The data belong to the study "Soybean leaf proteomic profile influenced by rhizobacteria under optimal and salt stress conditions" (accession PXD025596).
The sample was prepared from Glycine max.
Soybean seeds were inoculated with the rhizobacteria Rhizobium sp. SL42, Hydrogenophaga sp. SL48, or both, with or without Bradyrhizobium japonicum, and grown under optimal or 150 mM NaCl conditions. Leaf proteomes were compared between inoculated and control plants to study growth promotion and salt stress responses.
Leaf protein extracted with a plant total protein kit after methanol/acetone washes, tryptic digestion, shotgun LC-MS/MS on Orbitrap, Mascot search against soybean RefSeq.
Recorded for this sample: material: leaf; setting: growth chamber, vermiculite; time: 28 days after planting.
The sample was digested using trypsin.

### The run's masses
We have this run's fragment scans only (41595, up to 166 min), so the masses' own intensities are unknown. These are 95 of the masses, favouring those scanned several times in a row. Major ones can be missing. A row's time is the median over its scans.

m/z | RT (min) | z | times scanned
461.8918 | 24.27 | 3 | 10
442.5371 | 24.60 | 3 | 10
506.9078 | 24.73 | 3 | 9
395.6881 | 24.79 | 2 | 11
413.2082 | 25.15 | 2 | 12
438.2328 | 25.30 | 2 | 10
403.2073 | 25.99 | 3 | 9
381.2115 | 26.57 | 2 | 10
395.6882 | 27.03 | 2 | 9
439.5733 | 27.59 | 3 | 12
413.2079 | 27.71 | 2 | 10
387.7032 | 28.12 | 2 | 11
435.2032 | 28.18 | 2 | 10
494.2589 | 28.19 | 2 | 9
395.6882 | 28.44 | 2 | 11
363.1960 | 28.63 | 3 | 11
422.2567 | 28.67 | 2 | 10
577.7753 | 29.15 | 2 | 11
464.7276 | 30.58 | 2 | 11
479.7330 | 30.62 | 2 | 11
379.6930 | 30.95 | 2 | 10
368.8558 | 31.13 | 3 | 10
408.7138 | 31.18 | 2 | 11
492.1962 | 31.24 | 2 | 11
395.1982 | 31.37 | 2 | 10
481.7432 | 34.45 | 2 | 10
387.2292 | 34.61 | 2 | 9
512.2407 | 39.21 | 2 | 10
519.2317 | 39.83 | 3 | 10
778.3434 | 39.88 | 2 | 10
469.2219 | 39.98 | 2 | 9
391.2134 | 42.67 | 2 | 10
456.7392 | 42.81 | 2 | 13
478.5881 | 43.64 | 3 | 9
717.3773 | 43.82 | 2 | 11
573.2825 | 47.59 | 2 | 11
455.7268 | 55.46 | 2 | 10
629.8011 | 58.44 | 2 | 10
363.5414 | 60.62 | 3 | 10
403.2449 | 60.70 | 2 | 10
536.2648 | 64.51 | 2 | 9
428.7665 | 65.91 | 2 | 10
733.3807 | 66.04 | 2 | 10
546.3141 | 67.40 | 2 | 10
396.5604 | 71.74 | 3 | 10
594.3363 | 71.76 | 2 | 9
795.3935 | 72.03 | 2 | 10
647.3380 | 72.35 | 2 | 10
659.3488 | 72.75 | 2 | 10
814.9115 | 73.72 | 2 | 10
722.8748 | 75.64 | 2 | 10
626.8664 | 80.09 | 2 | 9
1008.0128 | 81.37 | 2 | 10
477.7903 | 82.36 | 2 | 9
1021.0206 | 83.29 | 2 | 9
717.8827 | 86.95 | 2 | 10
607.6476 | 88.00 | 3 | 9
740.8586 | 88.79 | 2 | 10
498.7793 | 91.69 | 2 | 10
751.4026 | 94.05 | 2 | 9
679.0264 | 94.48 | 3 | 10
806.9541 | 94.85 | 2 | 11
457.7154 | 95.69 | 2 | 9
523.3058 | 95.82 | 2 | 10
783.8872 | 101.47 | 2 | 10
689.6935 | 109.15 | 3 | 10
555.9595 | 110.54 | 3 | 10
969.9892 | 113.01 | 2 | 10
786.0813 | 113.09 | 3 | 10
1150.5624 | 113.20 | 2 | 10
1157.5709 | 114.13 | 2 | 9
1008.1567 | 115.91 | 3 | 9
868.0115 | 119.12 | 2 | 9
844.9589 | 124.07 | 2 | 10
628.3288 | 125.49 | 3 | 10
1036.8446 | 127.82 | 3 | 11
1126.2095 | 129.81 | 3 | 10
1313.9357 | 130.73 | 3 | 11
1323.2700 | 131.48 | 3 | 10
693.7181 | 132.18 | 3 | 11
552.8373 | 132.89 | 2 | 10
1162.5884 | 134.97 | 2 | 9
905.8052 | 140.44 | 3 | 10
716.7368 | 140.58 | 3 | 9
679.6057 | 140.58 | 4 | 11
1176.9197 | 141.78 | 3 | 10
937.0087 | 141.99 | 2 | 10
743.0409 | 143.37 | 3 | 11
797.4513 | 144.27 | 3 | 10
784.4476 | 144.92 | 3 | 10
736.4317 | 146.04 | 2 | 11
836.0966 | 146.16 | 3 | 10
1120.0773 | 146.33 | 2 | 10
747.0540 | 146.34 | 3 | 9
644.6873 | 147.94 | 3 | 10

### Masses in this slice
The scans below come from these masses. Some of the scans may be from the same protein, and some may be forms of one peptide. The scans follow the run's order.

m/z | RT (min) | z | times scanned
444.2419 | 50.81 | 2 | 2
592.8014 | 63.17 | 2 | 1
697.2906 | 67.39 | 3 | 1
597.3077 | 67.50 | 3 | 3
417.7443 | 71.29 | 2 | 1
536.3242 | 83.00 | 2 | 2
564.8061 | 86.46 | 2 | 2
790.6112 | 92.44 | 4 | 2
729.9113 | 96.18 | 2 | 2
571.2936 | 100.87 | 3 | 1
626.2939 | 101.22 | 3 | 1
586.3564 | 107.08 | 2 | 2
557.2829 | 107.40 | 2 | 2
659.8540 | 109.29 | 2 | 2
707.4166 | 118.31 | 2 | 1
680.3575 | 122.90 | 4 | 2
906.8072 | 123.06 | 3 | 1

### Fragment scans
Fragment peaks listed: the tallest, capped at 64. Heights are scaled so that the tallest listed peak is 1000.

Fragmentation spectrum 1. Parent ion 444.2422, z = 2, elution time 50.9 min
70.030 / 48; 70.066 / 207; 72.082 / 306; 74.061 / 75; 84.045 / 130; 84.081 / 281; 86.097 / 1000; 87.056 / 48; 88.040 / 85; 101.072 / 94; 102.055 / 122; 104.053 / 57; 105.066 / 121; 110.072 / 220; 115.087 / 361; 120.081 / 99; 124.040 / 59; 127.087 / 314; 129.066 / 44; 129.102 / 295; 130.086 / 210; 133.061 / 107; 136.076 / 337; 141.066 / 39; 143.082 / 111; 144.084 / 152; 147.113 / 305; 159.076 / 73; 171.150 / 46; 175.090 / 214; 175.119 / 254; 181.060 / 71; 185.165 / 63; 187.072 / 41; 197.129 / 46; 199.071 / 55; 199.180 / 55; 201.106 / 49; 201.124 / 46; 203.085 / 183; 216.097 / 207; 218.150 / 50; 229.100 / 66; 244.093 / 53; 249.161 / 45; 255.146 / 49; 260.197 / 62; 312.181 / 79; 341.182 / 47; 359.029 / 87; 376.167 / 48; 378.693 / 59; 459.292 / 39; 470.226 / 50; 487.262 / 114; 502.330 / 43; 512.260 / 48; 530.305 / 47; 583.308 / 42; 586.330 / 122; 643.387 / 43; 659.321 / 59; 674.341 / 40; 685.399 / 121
Peptide call: AMVVNTPR
Probability: 98%
Labelled peaks:
imm P: 70.066
imm V: 72.082
imm T: 74.061
imm N: 87.056
imm M: 104.053
a2: 175.090
y1: 175.119
b2: 203.085
y2-17: 255.146
y4: 487.262
y5: 586.330
y6: 685.399

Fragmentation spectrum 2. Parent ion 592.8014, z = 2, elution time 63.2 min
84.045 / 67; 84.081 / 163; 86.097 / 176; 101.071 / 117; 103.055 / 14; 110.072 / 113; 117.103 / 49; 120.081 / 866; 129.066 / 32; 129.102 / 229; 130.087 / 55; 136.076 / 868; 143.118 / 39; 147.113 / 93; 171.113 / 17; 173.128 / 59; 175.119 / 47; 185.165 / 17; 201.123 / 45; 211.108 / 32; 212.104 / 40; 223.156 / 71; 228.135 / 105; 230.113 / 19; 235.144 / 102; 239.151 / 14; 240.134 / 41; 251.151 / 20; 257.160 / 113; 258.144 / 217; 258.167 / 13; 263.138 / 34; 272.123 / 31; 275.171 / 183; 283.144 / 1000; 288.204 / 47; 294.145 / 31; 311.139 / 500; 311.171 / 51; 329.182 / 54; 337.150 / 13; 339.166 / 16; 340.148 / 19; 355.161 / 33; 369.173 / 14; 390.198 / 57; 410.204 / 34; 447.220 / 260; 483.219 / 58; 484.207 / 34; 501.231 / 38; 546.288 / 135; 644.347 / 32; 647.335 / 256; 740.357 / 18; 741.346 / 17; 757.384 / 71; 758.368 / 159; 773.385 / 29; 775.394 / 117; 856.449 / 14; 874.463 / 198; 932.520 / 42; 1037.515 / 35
Peptide call: FYVQTVGDQK
Probability: 99%
Labelled peaks:
imm Q-17: 84.045
imm K-17: 84.081
imm Q: 101.071
imm F: 120.081
y1-18: 129.102
y1-17: 130.087
imm Y: 136.076
y1: 147.113
int(TV-28): 173.128
int(TV): 201.123
int(QT-18): 212.104
int(VQ): 228.135
int(QT): 230.113
int(YV-28): 235.144
y2-18: 257.160
y2-17: 258.144
int(YV): 263.138
int(VGD): 272.123
y2: 275.171
a2: 283.144
b2: 311.139
int(VQT-18): 311.171
int(VQT): 329.182
y3: 390.198
b3: 410.204
y4: 447.220
y5: 546.288
y6: 647.335
y7-18: 757.384
y7-17: 758.368
y7: 775.394
y8-18: 856.449
y8: 874.463

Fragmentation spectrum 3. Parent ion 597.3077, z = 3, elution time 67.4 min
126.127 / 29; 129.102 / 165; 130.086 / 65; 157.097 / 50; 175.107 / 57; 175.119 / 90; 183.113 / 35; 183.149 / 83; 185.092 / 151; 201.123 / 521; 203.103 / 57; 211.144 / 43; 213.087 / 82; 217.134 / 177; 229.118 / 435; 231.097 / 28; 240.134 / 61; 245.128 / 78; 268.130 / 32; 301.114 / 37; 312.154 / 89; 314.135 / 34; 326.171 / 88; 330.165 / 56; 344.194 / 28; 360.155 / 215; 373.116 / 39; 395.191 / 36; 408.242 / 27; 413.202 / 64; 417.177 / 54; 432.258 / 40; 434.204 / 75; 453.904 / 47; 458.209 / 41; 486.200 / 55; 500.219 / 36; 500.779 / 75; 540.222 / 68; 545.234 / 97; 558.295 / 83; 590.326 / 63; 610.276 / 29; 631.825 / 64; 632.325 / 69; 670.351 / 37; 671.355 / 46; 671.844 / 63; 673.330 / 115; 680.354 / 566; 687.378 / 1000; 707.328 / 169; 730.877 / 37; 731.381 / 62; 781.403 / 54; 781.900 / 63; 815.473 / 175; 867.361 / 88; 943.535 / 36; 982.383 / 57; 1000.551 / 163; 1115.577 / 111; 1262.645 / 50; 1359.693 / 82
Peptide call: VETTPFDGQKPGTSGLR
Probability: 99%
Labelled peaks:
int(TT-28): 175.107
y1: 175.119
int(TT-18): 185.092
a2: 201.123
int(TT): 203.103
int(ET-18): 213.087
int(PF-28): 217.134
b2: 229.118
int(ET): 231.097
int(PF): 245.128
int(DGQ): 301.114
b3-18: 312.154
b3: 330.165
y7^2+: 344.194
int(PFD): 360.155
y8^2+: 408.242
b4-18: 413.202
int(PFDG): 417.177
y4: 432.258
y10^2+: 500.779
int(PFDGQ): 545.234
y11^2+: 558.295
y6: 590.326
y12^2+: 631.825
y12^2+ iso1: 632.325
y7-17: 670.351
y13-18^2+: 671.355
y13-17^2+: 671.844
int(PFDGQK): 673.330
y13^2+: 680.354
y7: 687.378
y14^2+: 730.877
y14^2+ iso1: 731.381
y15^2+: 781.403
y15^2+ iso1: 781.900
y8: 815.473
y9: 943.535
y10: 1000.551
y11: 1115.577
y12: 1262.645
y13: 1359.693

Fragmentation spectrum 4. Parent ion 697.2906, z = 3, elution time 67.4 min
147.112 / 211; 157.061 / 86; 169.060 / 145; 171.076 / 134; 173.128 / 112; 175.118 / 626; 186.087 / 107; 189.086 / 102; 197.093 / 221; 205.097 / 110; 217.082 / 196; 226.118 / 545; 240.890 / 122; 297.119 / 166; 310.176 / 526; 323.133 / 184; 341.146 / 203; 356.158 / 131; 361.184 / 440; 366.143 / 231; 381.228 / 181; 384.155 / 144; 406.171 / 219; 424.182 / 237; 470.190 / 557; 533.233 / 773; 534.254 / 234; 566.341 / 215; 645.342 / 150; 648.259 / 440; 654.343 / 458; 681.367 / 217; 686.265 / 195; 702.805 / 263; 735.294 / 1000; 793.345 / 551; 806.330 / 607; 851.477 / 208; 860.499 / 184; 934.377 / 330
Peptide call: SEPQDEPPEFGAASDGDADR
Probability: 90%
Labelled peaks:
y1: 175.118
a2: 189.086
int(FG): 205.097
b2: 217.082
int(PQ): 226.118
int(PQD): 341.146
y3: 361.184
b4-18: 424.182
int(EPQD): 470.190
y5: 533.233
y6: 648.259
b6: 686.265
y14^2+: 702.805
y7: 735.294
y8: 806.330

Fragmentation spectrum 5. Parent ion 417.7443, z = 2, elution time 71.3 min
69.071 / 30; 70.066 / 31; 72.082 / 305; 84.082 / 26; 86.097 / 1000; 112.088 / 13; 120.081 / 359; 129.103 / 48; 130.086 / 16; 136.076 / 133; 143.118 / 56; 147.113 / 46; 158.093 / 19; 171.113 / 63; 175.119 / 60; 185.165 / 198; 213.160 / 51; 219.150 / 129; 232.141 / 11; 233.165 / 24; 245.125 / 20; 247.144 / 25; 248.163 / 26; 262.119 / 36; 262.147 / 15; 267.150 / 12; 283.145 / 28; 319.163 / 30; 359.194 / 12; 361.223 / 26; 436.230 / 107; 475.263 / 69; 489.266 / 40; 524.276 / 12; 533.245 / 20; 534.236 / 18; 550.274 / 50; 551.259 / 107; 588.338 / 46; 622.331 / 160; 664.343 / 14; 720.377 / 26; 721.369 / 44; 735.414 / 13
Peptide call: VLFNVSR
Probability: 99%
Labelled peaks:
imm V: 72.082
imm L/I: 86.097
imm R-17: 112.088
imm F: 120.081
y1-17: 158.093
y1: 175.119
a2: 185.165
b2: 213.160
y2-17: 245.125
int(FN): 262.119
y3: 361.223
y4: 475.263
y5: 622.331
y6: 735.414

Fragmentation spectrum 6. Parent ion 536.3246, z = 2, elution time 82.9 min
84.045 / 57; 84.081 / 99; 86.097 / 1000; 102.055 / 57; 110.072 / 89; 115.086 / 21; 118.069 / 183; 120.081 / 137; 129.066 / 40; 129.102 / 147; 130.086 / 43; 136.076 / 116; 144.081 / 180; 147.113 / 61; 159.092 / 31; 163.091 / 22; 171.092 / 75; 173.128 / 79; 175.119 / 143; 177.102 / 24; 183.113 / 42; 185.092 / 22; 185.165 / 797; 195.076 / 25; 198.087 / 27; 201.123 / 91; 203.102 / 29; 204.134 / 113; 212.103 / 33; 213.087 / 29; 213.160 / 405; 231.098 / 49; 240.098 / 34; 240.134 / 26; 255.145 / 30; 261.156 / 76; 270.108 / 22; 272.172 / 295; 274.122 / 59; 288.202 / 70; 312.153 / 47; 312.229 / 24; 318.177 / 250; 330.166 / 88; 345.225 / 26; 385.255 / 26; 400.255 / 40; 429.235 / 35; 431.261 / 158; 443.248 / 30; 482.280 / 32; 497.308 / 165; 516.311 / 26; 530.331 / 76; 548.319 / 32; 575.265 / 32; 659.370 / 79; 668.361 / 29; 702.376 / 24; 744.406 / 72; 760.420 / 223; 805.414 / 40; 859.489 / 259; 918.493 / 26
Peptide call: VIVTEVLGGGK
Probability: 99%
Labelled peaks:
imm E-18: 84.045
imm K-17: 84.081
imm L/I: 86.097
imm E: 102.055
y1-18: 129.102
y1-17: 130.086
y1: 147.113
int(VT-28): 173.128
int(VT-18): 183.113
a2: 185.165
int(VT): 201.123
int(TE-28): 203.102
y2: 204.134
int(TE-18): 213.087
b2: 213.160
int(TE): 231.098
y3: 261.156
int(VTE-18): 312.153
b3: 312.229
y4: 318.177
int(VTE): 330.166
int(VTEV): 429.235
y5: 431.261
int(IVTE): 443.248
y6: 530.331
y7: 659.370
y8: 760.420
y9: 859.489

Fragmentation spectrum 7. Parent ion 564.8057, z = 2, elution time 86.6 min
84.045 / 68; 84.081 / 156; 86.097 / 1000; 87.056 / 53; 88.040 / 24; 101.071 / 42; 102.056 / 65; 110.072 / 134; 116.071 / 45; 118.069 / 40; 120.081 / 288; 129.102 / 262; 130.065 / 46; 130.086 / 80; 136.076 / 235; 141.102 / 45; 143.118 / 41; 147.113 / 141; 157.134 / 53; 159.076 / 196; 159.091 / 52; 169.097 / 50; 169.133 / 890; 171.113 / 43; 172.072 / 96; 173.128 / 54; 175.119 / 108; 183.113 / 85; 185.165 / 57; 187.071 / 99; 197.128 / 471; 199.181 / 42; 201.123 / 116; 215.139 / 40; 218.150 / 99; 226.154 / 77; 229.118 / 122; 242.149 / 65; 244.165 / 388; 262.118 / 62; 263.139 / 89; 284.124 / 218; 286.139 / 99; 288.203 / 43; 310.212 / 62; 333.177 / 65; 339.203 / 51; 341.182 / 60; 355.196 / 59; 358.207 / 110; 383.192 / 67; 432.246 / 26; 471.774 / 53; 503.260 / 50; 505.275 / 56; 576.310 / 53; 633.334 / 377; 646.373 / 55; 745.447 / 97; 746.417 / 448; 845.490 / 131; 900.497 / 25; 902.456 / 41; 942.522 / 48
Peptide call: DAPVLGAFNPK
Probability: 99%
Labelled peaks:
imm K-17: 84.081
imm L/I: 86.097
imm N: 87.056
a1: 88.040
imm F: 120.081
y1-18: 129.102
y1-17: 130.086
int(AP-28): 141.102
int(LG-28): 143.118
y1: 147.113
a2: 159.076
int(AP): 169.097
int(PV-28): 169.133
int(LG): 171.113
b2: 187.071
int(PV): 197.128
y2-18: 226.154
int(LGA): 242.149
y2: 244.165
int(FN): 262.118
b3: 284.124
int(PVL): 310.212
y3-17: 341.182
a4: 355.196
y3: 358.207
b4: 383.192
y9^2+: 471.774
y4: 505.275
y5: 576.310
y6: 633.334
y7: 746.417
y8: 845.490
Probable co-eluting peptide: LDGVVTLVDAK [z=2] - y2 218.150, b2 229.118, b3 286.139, y3 333.177, y4 432.246, y6 646.373, y7 745.447

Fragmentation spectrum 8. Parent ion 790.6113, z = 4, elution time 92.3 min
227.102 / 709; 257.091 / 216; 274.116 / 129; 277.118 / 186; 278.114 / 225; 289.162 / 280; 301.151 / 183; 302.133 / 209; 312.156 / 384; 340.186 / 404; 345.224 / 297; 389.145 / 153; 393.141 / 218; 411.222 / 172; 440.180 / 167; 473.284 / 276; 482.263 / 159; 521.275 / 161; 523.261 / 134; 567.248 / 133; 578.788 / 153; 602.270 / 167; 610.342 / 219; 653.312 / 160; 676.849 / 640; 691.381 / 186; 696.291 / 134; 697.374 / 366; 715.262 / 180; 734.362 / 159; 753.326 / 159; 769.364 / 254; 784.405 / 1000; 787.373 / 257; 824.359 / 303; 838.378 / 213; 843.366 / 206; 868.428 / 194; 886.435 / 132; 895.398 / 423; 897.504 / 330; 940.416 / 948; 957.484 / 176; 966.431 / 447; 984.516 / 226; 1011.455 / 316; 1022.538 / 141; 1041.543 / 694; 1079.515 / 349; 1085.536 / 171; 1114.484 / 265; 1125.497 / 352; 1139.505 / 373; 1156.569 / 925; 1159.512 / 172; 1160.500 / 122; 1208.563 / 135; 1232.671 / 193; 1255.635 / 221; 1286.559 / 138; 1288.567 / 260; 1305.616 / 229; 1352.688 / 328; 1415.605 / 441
Peptide call: SDVSNVVHGDEFEYNDPVDGSISSHQGIR
Probability: 99%
Labelled peaks:
int(EF): 277.118
int(YN): 278.114
int(VSN): 301.151
b3: 302.133
int(DPV): 312.156
y6-18^2+: 340.186
y3: 345.224
int(YND): 393.141
int(FEY): 440.180
y4: 473.284
y10^2+: 521.275
y11^2+: 578.788
y5: 610.342
y13^2+: 676.849
y6: 697.374
y14^2+: 734.362
y7: 784.405
y9: 984.516
y10: 1041.543
b11: 1139.505
y11: 1156.569
y12: 1255.635
b12: 1286.559
y13: 1352.688
b13: 1415.605

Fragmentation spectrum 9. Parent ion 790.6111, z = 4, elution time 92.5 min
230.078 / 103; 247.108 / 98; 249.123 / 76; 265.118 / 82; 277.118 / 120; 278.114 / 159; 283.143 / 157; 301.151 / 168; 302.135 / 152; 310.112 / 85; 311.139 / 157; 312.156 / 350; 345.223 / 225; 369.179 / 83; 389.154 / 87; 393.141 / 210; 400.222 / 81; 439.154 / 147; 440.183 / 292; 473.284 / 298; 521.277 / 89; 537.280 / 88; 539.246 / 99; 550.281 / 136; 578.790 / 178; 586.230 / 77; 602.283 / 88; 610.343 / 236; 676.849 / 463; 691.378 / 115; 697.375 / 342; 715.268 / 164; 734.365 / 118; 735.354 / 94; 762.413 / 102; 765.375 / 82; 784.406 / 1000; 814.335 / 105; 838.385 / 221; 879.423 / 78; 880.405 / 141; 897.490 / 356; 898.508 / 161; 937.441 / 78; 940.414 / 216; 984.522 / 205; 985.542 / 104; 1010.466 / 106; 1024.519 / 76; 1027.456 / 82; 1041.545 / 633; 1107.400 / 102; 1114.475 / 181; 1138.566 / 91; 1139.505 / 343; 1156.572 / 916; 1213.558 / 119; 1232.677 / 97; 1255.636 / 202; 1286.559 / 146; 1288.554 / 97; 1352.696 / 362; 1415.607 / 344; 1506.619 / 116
Same precursor as scan 8 and at about the same time. Shared peaks include scan 8's y10, y10^2+, y11, y11^2+, y12, y13, y13^2+ and y14^2+.
Peptide call: SDVSNVVHGDEFEYNDPVDGSISSHQGIR
Probability: 99%
Labelled peaks:
int(ND): 230.078
int(EF-28): 249.123
int(EF): 277.118
int(YN): 278.114
int(VSN-18): 283.143
int(VSN): 301.151
b3: 302.135
int(DPV): 312.156
y3: 345.223
int(PVDG): 369.179
int(YND): 393.141
int(VSNV): 400.222
int(FEY): 440.183
y4: 473.284
y10^2+: 521.277
y11^2+: 578.790
b6: 602.283
y5: 610.343
y13^2+: 676.849
y6: 697.375
y14^2+: 734.365
y7: 784.406
y8: 897.490
y17^2+: 937.441
y9: 984.522
b10: 1010.466
y10-17: 1024.519
y10: 1041.545
y11-18: 1138.566
b11: 1139.505
y11: 1156.572
y12: 1255.636
b12: 1286.559
y13: 1352.696
b13: 1415.607

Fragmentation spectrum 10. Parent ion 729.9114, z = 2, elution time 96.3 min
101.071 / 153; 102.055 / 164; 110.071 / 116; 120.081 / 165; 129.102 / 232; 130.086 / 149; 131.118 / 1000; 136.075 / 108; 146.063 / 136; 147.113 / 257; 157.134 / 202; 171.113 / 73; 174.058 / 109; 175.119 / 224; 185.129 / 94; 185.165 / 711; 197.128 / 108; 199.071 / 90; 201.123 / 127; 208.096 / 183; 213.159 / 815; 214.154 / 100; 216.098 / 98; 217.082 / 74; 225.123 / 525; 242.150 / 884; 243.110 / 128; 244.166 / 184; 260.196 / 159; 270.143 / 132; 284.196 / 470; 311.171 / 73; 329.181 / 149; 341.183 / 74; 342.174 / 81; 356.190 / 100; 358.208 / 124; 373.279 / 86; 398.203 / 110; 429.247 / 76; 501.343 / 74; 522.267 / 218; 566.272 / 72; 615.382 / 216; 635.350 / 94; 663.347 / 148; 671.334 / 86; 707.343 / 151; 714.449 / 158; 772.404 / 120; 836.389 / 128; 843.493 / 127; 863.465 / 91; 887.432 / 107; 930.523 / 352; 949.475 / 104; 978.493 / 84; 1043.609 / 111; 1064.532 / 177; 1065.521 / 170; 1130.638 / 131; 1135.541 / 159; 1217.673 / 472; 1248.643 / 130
Peptide call: LQSSLSEVNQIIK
Probability: 99%
Labelled peaks:
imm Q: 101.071
imm E: 102.055
y1-18: 129.102
y1-17: 130.086
y1: 147.113
a2: 214.154
b2-17: 225.123
b2: 242.150
y2: 260.196
b3-18: 311.171
b3: 329.181
int(VNQ): 342.174
int(NQI): 356.190
y3: 373.279
b4-18: 398.203
y4: 501.343
y5: 615.382
y6: 714.449
y7: 843.493
y8: 930.523
y9: 1043.609
y10: 1130.638
y11: 1217.673
Probable co-eluting peptide: LVAISNSISFANPK [z=2] - b2 213.159, y2 244.166, b3 284.196, y3 358.208, y4 429.247, y6 663.347, y8 863.465, y10 1064.532

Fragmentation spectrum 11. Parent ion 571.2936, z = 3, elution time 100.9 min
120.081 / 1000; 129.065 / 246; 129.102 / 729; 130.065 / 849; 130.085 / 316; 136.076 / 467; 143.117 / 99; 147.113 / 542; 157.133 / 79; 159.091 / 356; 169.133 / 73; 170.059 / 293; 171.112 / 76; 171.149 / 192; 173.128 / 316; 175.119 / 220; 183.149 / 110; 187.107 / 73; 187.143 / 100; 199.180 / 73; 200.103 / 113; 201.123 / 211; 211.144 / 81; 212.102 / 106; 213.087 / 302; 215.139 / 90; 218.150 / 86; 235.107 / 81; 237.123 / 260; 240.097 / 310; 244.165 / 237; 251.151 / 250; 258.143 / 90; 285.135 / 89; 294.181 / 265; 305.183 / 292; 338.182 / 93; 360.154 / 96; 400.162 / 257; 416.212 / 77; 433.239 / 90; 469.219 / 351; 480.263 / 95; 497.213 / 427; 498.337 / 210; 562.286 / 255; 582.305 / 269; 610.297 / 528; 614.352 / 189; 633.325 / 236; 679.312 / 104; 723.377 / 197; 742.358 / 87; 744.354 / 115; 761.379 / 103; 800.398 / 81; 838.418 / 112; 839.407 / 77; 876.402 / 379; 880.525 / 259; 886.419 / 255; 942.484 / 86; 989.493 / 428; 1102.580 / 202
Peptide call: IPDFHLLDQAEQSAK
Probability: 99%
Labelled peaks:
imm F: 120.081
y1-18: 129.102
y1-17: 130.085
y1: 147.113
a2: 183.149
y2-17: 201.123
b2: 211.144
y2: 218.150
y3: 305.183
int(PDF): 360.154
int(DFH): 400.162
y4-17: 416.212
y4: 433.239
int(PDFH): 497.213
y5: 562.286
a5: 582.305
b5: 610.297
y6: 633.325
b6: 723.377
y13-18^2+: 742.358
y7-17: 744.354
y7: 761.379
y8: 876.402
y9: 989.493
y10: 1102.580

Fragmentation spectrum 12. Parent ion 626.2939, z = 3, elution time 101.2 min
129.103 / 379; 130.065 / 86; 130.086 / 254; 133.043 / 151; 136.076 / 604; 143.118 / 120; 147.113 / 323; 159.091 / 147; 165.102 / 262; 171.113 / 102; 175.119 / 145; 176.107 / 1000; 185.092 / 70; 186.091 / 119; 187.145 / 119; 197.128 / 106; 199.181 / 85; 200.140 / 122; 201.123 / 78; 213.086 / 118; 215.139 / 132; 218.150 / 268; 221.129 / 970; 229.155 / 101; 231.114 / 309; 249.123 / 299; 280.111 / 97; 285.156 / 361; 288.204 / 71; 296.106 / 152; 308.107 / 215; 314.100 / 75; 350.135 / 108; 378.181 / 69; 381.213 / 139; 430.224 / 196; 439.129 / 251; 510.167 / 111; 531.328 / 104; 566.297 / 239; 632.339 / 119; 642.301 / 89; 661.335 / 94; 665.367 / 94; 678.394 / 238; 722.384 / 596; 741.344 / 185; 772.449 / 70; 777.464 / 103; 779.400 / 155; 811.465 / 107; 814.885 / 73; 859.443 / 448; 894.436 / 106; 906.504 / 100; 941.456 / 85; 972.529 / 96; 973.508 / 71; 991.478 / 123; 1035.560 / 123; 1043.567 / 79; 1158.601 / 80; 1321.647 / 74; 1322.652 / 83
Peptide call: FTFC(cam)YDALHGVGGAYAK
Probability: 99%
Labelled peaks:
y1-18: 129.103
y1-17: 130.086
imm C(cam): 133.043
imm Y: 136.076
y1: 147.113
y2-18: 200.140
y2-17: 201.123
y2: 218.150
a2: 221.129
b2-18: 231.114
b2: 249.123
int(FC(cam)-28): 280.111
int(VGGA): 285.156
int(FC(cam)): 308.107
int(YDA): 350.135
b3-18: 378.181
y3: 381.213
y9^2+: 430.224
int(C(cam)YD): 439.129
int(C(cam)YDA): 510.167
y6: 566.297
y13^2+: 661.335
y7: 665.367
y8: 722.384
y14^2+: 741.344
y15^2+: 814.885
y9: 859.443
y10: 972.529
y11: 1043.567
y12: 1158.601
y13: 1321.647
y13 iso1: 1322.652

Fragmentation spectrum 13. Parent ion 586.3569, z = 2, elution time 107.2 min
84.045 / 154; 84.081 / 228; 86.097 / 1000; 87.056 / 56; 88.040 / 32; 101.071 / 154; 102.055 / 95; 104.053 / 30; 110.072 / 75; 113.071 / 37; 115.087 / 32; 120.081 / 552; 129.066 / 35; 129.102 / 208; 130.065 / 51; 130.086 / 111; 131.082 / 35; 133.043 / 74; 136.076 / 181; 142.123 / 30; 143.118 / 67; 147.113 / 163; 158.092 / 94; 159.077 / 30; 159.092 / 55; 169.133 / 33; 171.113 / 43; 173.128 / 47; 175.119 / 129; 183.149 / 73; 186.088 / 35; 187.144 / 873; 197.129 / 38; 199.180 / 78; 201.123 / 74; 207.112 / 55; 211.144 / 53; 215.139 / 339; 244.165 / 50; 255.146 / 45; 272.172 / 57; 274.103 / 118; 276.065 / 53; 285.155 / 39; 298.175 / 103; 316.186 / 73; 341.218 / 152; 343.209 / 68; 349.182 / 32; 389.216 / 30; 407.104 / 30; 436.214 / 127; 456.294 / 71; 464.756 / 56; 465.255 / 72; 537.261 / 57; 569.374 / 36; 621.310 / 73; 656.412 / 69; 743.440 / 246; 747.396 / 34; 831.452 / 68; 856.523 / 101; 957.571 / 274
Peptide call: TITLSSLIAPR
Probability: 99%
Labelled peaks:
imm L/I: 86.097
y1-17: 158.092
int(LS-28): 173.128
y1: 175.119
a2: 187.144
b2-18: 197.129
int(LS): 201.123
b2: 215.139
y2-17: 255.146
y2: 272.172
b3-18: 298.175
b3: 316.186
y3: 343.209
y4: 456.294
y5: 569.374
y6: 656.412
y7: 743.440
y8: 856.523
y9: 957.571

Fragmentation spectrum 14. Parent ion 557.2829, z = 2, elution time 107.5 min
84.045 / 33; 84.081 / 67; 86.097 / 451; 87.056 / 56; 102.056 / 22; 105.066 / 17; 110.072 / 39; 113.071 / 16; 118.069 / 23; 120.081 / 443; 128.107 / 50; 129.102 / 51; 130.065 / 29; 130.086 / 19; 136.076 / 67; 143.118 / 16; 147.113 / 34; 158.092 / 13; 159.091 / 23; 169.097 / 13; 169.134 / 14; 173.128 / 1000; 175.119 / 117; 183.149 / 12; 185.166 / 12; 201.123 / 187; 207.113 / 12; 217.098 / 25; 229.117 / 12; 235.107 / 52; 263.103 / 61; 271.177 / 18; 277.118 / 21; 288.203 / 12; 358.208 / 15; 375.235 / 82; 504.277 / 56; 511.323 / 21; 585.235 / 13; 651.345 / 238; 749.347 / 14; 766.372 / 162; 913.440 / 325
Peptide call: SIFDFESIR
Probability: 99%
Labelled peaks:
imm E-18: 84.045
imm L/I: 86.097
imm E: 102.056
imm F: 120.081
y1-17: 158.092
a2: 173.128
y1: 175.119
b2: 201.123
int(FD-28): 235.107
int(FD): 263.103
y2-17: 271.177
int(FE): 277.118
y2: 288.203
y3-17: 358.208
y3: 375.235
y4: 504.277
y5: 651.345
y6-17: 749.347
y6: 766.372
y7: 913.440

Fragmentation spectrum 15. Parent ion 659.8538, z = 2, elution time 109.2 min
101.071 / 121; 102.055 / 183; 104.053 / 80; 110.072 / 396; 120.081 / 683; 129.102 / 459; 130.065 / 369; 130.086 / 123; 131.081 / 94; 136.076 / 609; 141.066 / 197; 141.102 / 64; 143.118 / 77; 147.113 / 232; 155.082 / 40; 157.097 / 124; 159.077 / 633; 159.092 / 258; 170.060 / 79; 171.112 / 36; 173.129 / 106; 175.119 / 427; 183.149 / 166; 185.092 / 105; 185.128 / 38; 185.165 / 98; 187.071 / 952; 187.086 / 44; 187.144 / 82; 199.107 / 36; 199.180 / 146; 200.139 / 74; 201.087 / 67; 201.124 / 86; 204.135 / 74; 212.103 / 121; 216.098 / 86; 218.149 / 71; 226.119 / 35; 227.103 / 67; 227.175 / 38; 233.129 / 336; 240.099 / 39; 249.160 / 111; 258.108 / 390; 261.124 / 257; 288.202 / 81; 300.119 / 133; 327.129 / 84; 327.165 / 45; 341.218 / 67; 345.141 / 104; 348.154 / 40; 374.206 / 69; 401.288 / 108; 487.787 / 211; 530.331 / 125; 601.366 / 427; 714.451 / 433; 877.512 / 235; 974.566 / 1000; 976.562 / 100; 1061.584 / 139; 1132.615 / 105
Peptide call: GEASPYLAELLR
Probability: 99%
Labelled peaks:
imm E: 102.055
imm Y: 136.076
int(SP-28): 157.097
a2: 159.077
y1: 175.119
int(SP): 185.092
int(LA): 185.128
b2: 187.071
int(LL-28): 199.180
int(EA): 201.087
int(LL): 227.175
int(PY-28): 233.129
b3-18: 240.099
b3: 258.108
int(PY): 261.124
y2: 288.202
b4-18: 327.129
b4: 345.141
int(SPY): 348.154
int(PYL): 374.206
y3: 401.288
y8^2+: 487.787
y4: 530.331
y5: 601.366
y6: 714.451
y7: 877.512
y8: 974.566

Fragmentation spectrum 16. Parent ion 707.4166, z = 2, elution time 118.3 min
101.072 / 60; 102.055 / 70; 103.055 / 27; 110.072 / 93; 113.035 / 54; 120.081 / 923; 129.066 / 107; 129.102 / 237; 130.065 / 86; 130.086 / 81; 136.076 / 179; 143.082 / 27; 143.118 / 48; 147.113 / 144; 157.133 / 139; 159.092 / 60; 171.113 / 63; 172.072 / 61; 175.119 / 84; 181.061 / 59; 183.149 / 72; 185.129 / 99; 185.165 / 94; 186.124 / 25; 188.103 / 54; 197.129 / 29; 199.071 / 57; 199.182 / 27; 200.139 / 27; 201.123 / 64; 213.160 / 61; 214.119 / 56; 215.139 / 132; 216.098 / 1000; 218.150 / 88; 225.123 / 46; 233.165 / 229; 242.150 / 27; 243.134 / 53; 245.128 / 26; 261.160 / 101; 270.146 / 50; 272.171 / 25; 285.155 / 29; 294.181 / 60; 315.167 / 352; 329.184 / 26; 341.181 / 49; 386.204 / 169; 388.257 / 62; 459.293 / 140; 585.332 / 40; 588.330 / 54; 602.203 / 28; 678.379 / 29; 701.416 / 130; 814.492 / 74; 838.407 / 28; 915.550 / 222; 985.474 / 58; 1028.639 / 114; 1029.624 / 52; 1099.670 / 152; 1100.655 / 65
Peptide call: TNVAITLLEAGLAK
Probability: 99%
Labelled peaks:
int(AG-28): 101.072
imm E: 102.055
int(AG): 129.066
y1-18: 129.102
y1-17: 130.086
int(VA-28): 143.118
y1: 147.113
int(AI-28): 157.133
int(VA): 171.113
int(AI): 185.129
int(NV-28): 186.124
a2: 188.103
int(IT-18): 197.129
b2-17: 199.071
y2-18: 200.139
y2-17: 201.123
int(NV): 214.119
int(IT): 215.139
b2: 216.098
y2: 218.150
int(LE-18): 225.123
int(AGL): 242.150
int(LE): 243.134
int(NVA): 285.155
b3: 315.167
b4: 386.204
y4: 388.257
y5: 459.293
y6: 588.330
y7: 701.416
y9: 915.550
y10: 1028.639
y11: 1099.670

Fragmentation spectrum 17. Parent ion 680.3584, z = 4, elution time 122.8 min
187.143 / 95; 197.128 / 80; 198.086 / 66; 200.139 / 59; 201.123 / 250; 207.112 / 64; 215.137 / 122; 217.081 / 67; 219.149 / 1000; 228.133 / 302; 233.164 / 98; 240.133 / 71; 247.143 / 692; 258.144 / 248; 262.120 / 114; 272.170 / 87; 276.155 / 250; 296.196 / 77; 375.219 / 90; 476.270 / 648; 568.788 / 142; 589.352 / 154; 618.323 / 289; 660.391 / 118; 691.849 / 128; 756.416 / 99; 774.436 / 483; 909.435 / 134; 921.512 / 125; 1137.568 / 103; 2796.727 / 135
Peptide call: VFVQPHYLHNFVQSTFNALTVEK
Probability: 90%
Labelled peaks:
int(LT-28): 187.143
int(LT-18): 197.128
int(VQ-28): 200.139
int(TV): 201.123
int(LT): 215.137
a2: 219.149
int(VQ): 228.133
b2: 247.143
y2-18: 258.144
int(NF): 262.120
y2: 276.155
y3: 375.219
y4: 476.270
y5: 589.352
b10^2+: 618.323
y6: 660.391
b11^2+: 691.849
y7-18: 756.416
y7: 774.436
y8: 921.512

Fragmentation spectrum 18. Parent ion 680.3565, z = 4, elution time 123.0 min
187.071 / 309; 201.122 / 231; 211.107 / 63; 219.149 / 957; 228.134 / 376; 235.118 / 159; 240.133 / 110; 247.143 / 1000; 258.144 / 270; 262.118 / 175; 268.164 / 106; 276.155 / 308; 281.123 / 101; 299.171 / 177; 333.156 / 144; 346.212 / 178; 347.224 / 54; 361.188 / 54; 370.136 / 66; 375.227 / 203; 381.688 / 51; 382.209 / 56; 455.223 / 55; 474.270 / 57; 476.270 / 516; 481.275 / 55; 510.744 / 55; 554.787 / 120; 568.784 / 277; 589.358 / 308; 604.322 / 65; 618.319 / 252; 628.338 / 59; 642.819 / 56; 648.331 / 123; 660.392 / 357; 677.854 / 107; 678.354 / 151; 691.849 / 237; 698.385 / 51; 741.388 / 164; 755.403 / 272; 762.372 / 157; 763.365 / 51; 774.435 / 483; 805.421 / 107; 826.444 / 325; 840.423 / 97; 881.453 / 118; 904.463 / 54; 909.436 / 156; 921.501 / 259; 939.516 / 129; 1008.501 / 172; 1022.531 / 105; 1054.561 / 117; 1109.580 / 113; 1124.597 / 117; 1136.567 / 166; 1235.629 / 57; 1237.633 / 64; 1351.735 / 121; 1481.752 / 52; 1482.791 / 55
Same precursor as scan 17 and at about the same time. The peaks in common include that scan's b11^2+, y2, y3, y4, y5, y6, y7 and y8.
Peptide call: VFVQPHYLHNFVQSTFNALTVEK
Probability: 98%
Labelled peaks:
int(TV): 201.122
a2: 219.149
int(VQ): 228.134
int(PH): 235.118
b2: 247.143
y2-18: 258.144
int(NF): 262.118
y2: 276.155
int(NAL): 299.171
int(FNA): 333.156
b3: 346.212
int(NFV): 361.188
y3: 375.227
b4: 474.270
y4: 476.270
y5: 589.358
b10^2+: 618.319
y6: 660.392
b11^2+: 691.849
b12^2+: 741.388
y7: 774.435
b13^2+: 805.421
b14-17^2+: 840.423
y8: 921.501
y10: 1109.580
b10: 1235.629
y11: 1237.633

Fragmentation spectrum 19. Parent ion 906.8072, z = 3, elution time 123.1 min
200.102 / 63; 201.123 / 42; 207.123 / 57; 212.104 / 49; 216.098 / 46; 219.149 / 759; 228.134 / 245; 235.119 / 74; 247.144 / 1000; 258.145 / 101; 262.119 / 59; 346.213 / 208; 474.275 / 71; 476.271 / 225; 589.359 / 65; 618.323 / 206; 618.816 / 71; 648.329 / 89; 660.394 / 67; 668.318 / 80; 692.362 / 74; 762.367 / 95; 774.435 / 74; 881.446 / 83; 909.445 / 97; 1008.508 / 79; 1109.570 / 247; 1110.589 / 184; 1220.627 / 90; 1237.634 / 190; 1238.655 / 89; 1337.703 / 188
The same neutral mass as scan 18, at another charge and at about the same time. Recurring here: that scan's b4, b10^2+, y4, y5, y6, y7, y10 and y11.
Peptide call: VFVQPHYLHNFVQSTFNALTVEK
Probability: 90%
Labelled peaks:
int(TV): 201.123
int(PH-28): 207.123
int(QS): 216.098
a2: 219.149
int(VQ): 228.134
int(PH): 235.119
b2: 247.144
y2-18: 258.145
int(NF): 262.119
b3: 346.213
b4: 474.275
y4: 476.271
y5: 589.359
b10^2+: 618.323
int(PHYLH): 648.329
y6: 660.394
int(PHYLHN): 762.367
y7: 774.435
y10: 1109.570
y11-17: 1220.627
y11: 1237.634

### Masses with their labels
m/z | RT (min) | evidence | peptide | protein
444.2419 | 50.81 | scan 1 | AMVVNTPR | Ribonuclease (I1KBV2)
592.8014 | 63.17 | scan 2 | FYVQTVGDQK | Ribonuclease (I1KBV2)
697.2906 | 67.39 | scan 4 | SEPQDEPPEFGAASDGDADR | a variant or close relative of phosphoglucomutase (alpha-D-glucose-1,6-bisphosphate-dependent) (I1K5M9)
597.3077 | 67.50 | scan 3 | VETTPFDGQKPGTSGLR | phosphoglucomutase (alpha-D-glucose-1,6-bisphosphate-dependent) (I1K5M9)
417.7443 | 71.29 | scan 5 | VLFNVSR | phosphoglucomutase (alpha-D-glucose-1,6-bisphosphate-dependent) (I1K5M9)
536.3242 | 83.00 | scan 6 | VIVTEVLGGGK | Ribonuclease (I1KBV2)
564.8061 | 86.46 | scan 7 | DAPVLGAFNPK | Ribonuclease (I1KBV2)
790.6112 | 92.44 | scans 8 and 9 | SDVSNVVHGDEFEYNDPVDGSISSHQGIR | phosphoglucomutase (alpha-D-glucose-1,6-bisphosphate-dependent) (I1K5M9)
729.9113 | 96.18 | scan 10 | LQSSLSEVNQIIK | phosphoglucomutase (alpha-D-glucose-1,6-bisphosphate-dependent) (I1K5M9)
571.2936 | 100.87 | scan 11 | IPDFHLLDQAEQSAK | Ribonuclease (I1KBV2)
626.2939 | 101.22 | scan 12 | FTFC(cam)YDALHGVGGAYAK | phosphoglucomutase (alpha-D-glucose-1,6-bisphosphate-dependent) (I1K5M9)
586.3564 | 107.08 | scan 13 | TITLSSLIAPR | Ribonuclease (I1KBV2)
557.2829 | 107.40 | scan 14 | SIFDFESIR | phosphoglucomutase (alpha-D-glucose-1,6-bisphosphate-dependent) (I1K5M9)
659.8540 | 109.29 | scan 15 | GEASPYLAELLR | Ribonuclease (I1KBV2)
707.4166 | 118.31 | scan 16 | TNVAITLLEAGLAK | Ribonuclease (I1KBV2)
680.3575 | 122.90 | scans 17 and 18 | VFVQPHYLHNFVQSTFNALTVEK | phosphoglucomutase (alpha-D-glucose-1,6-bisphosphate-dependent) (I1K5M9)
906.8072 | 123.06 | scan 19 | VFVQPHYLHNFVQSTFNALTVEK | phosphoglucomutase (alpha-D-glucose-1,6-bisphosphate-dependent) (I1K5M9)

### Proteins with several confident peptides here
- Scans 1, 2, 6, 7, 11, 13, 15 and 16: 8 peptides of Ribonuclease (LOC100794481, I1KBV2). These scans cover residues 42-52, 125-136, 668-681, 691-705, 737-757, 772-782 and 800-807 of its 990 residues.
- Scans 3, 4, 5, 8, 9, 10, 12, 14, 17, 18 and 19: 8 peptides of phosphoglucomutase (alpha-D-glucose-1,6-bisphosphate-dependent) (LOC100802789, I1K5M9) or of its close relatives.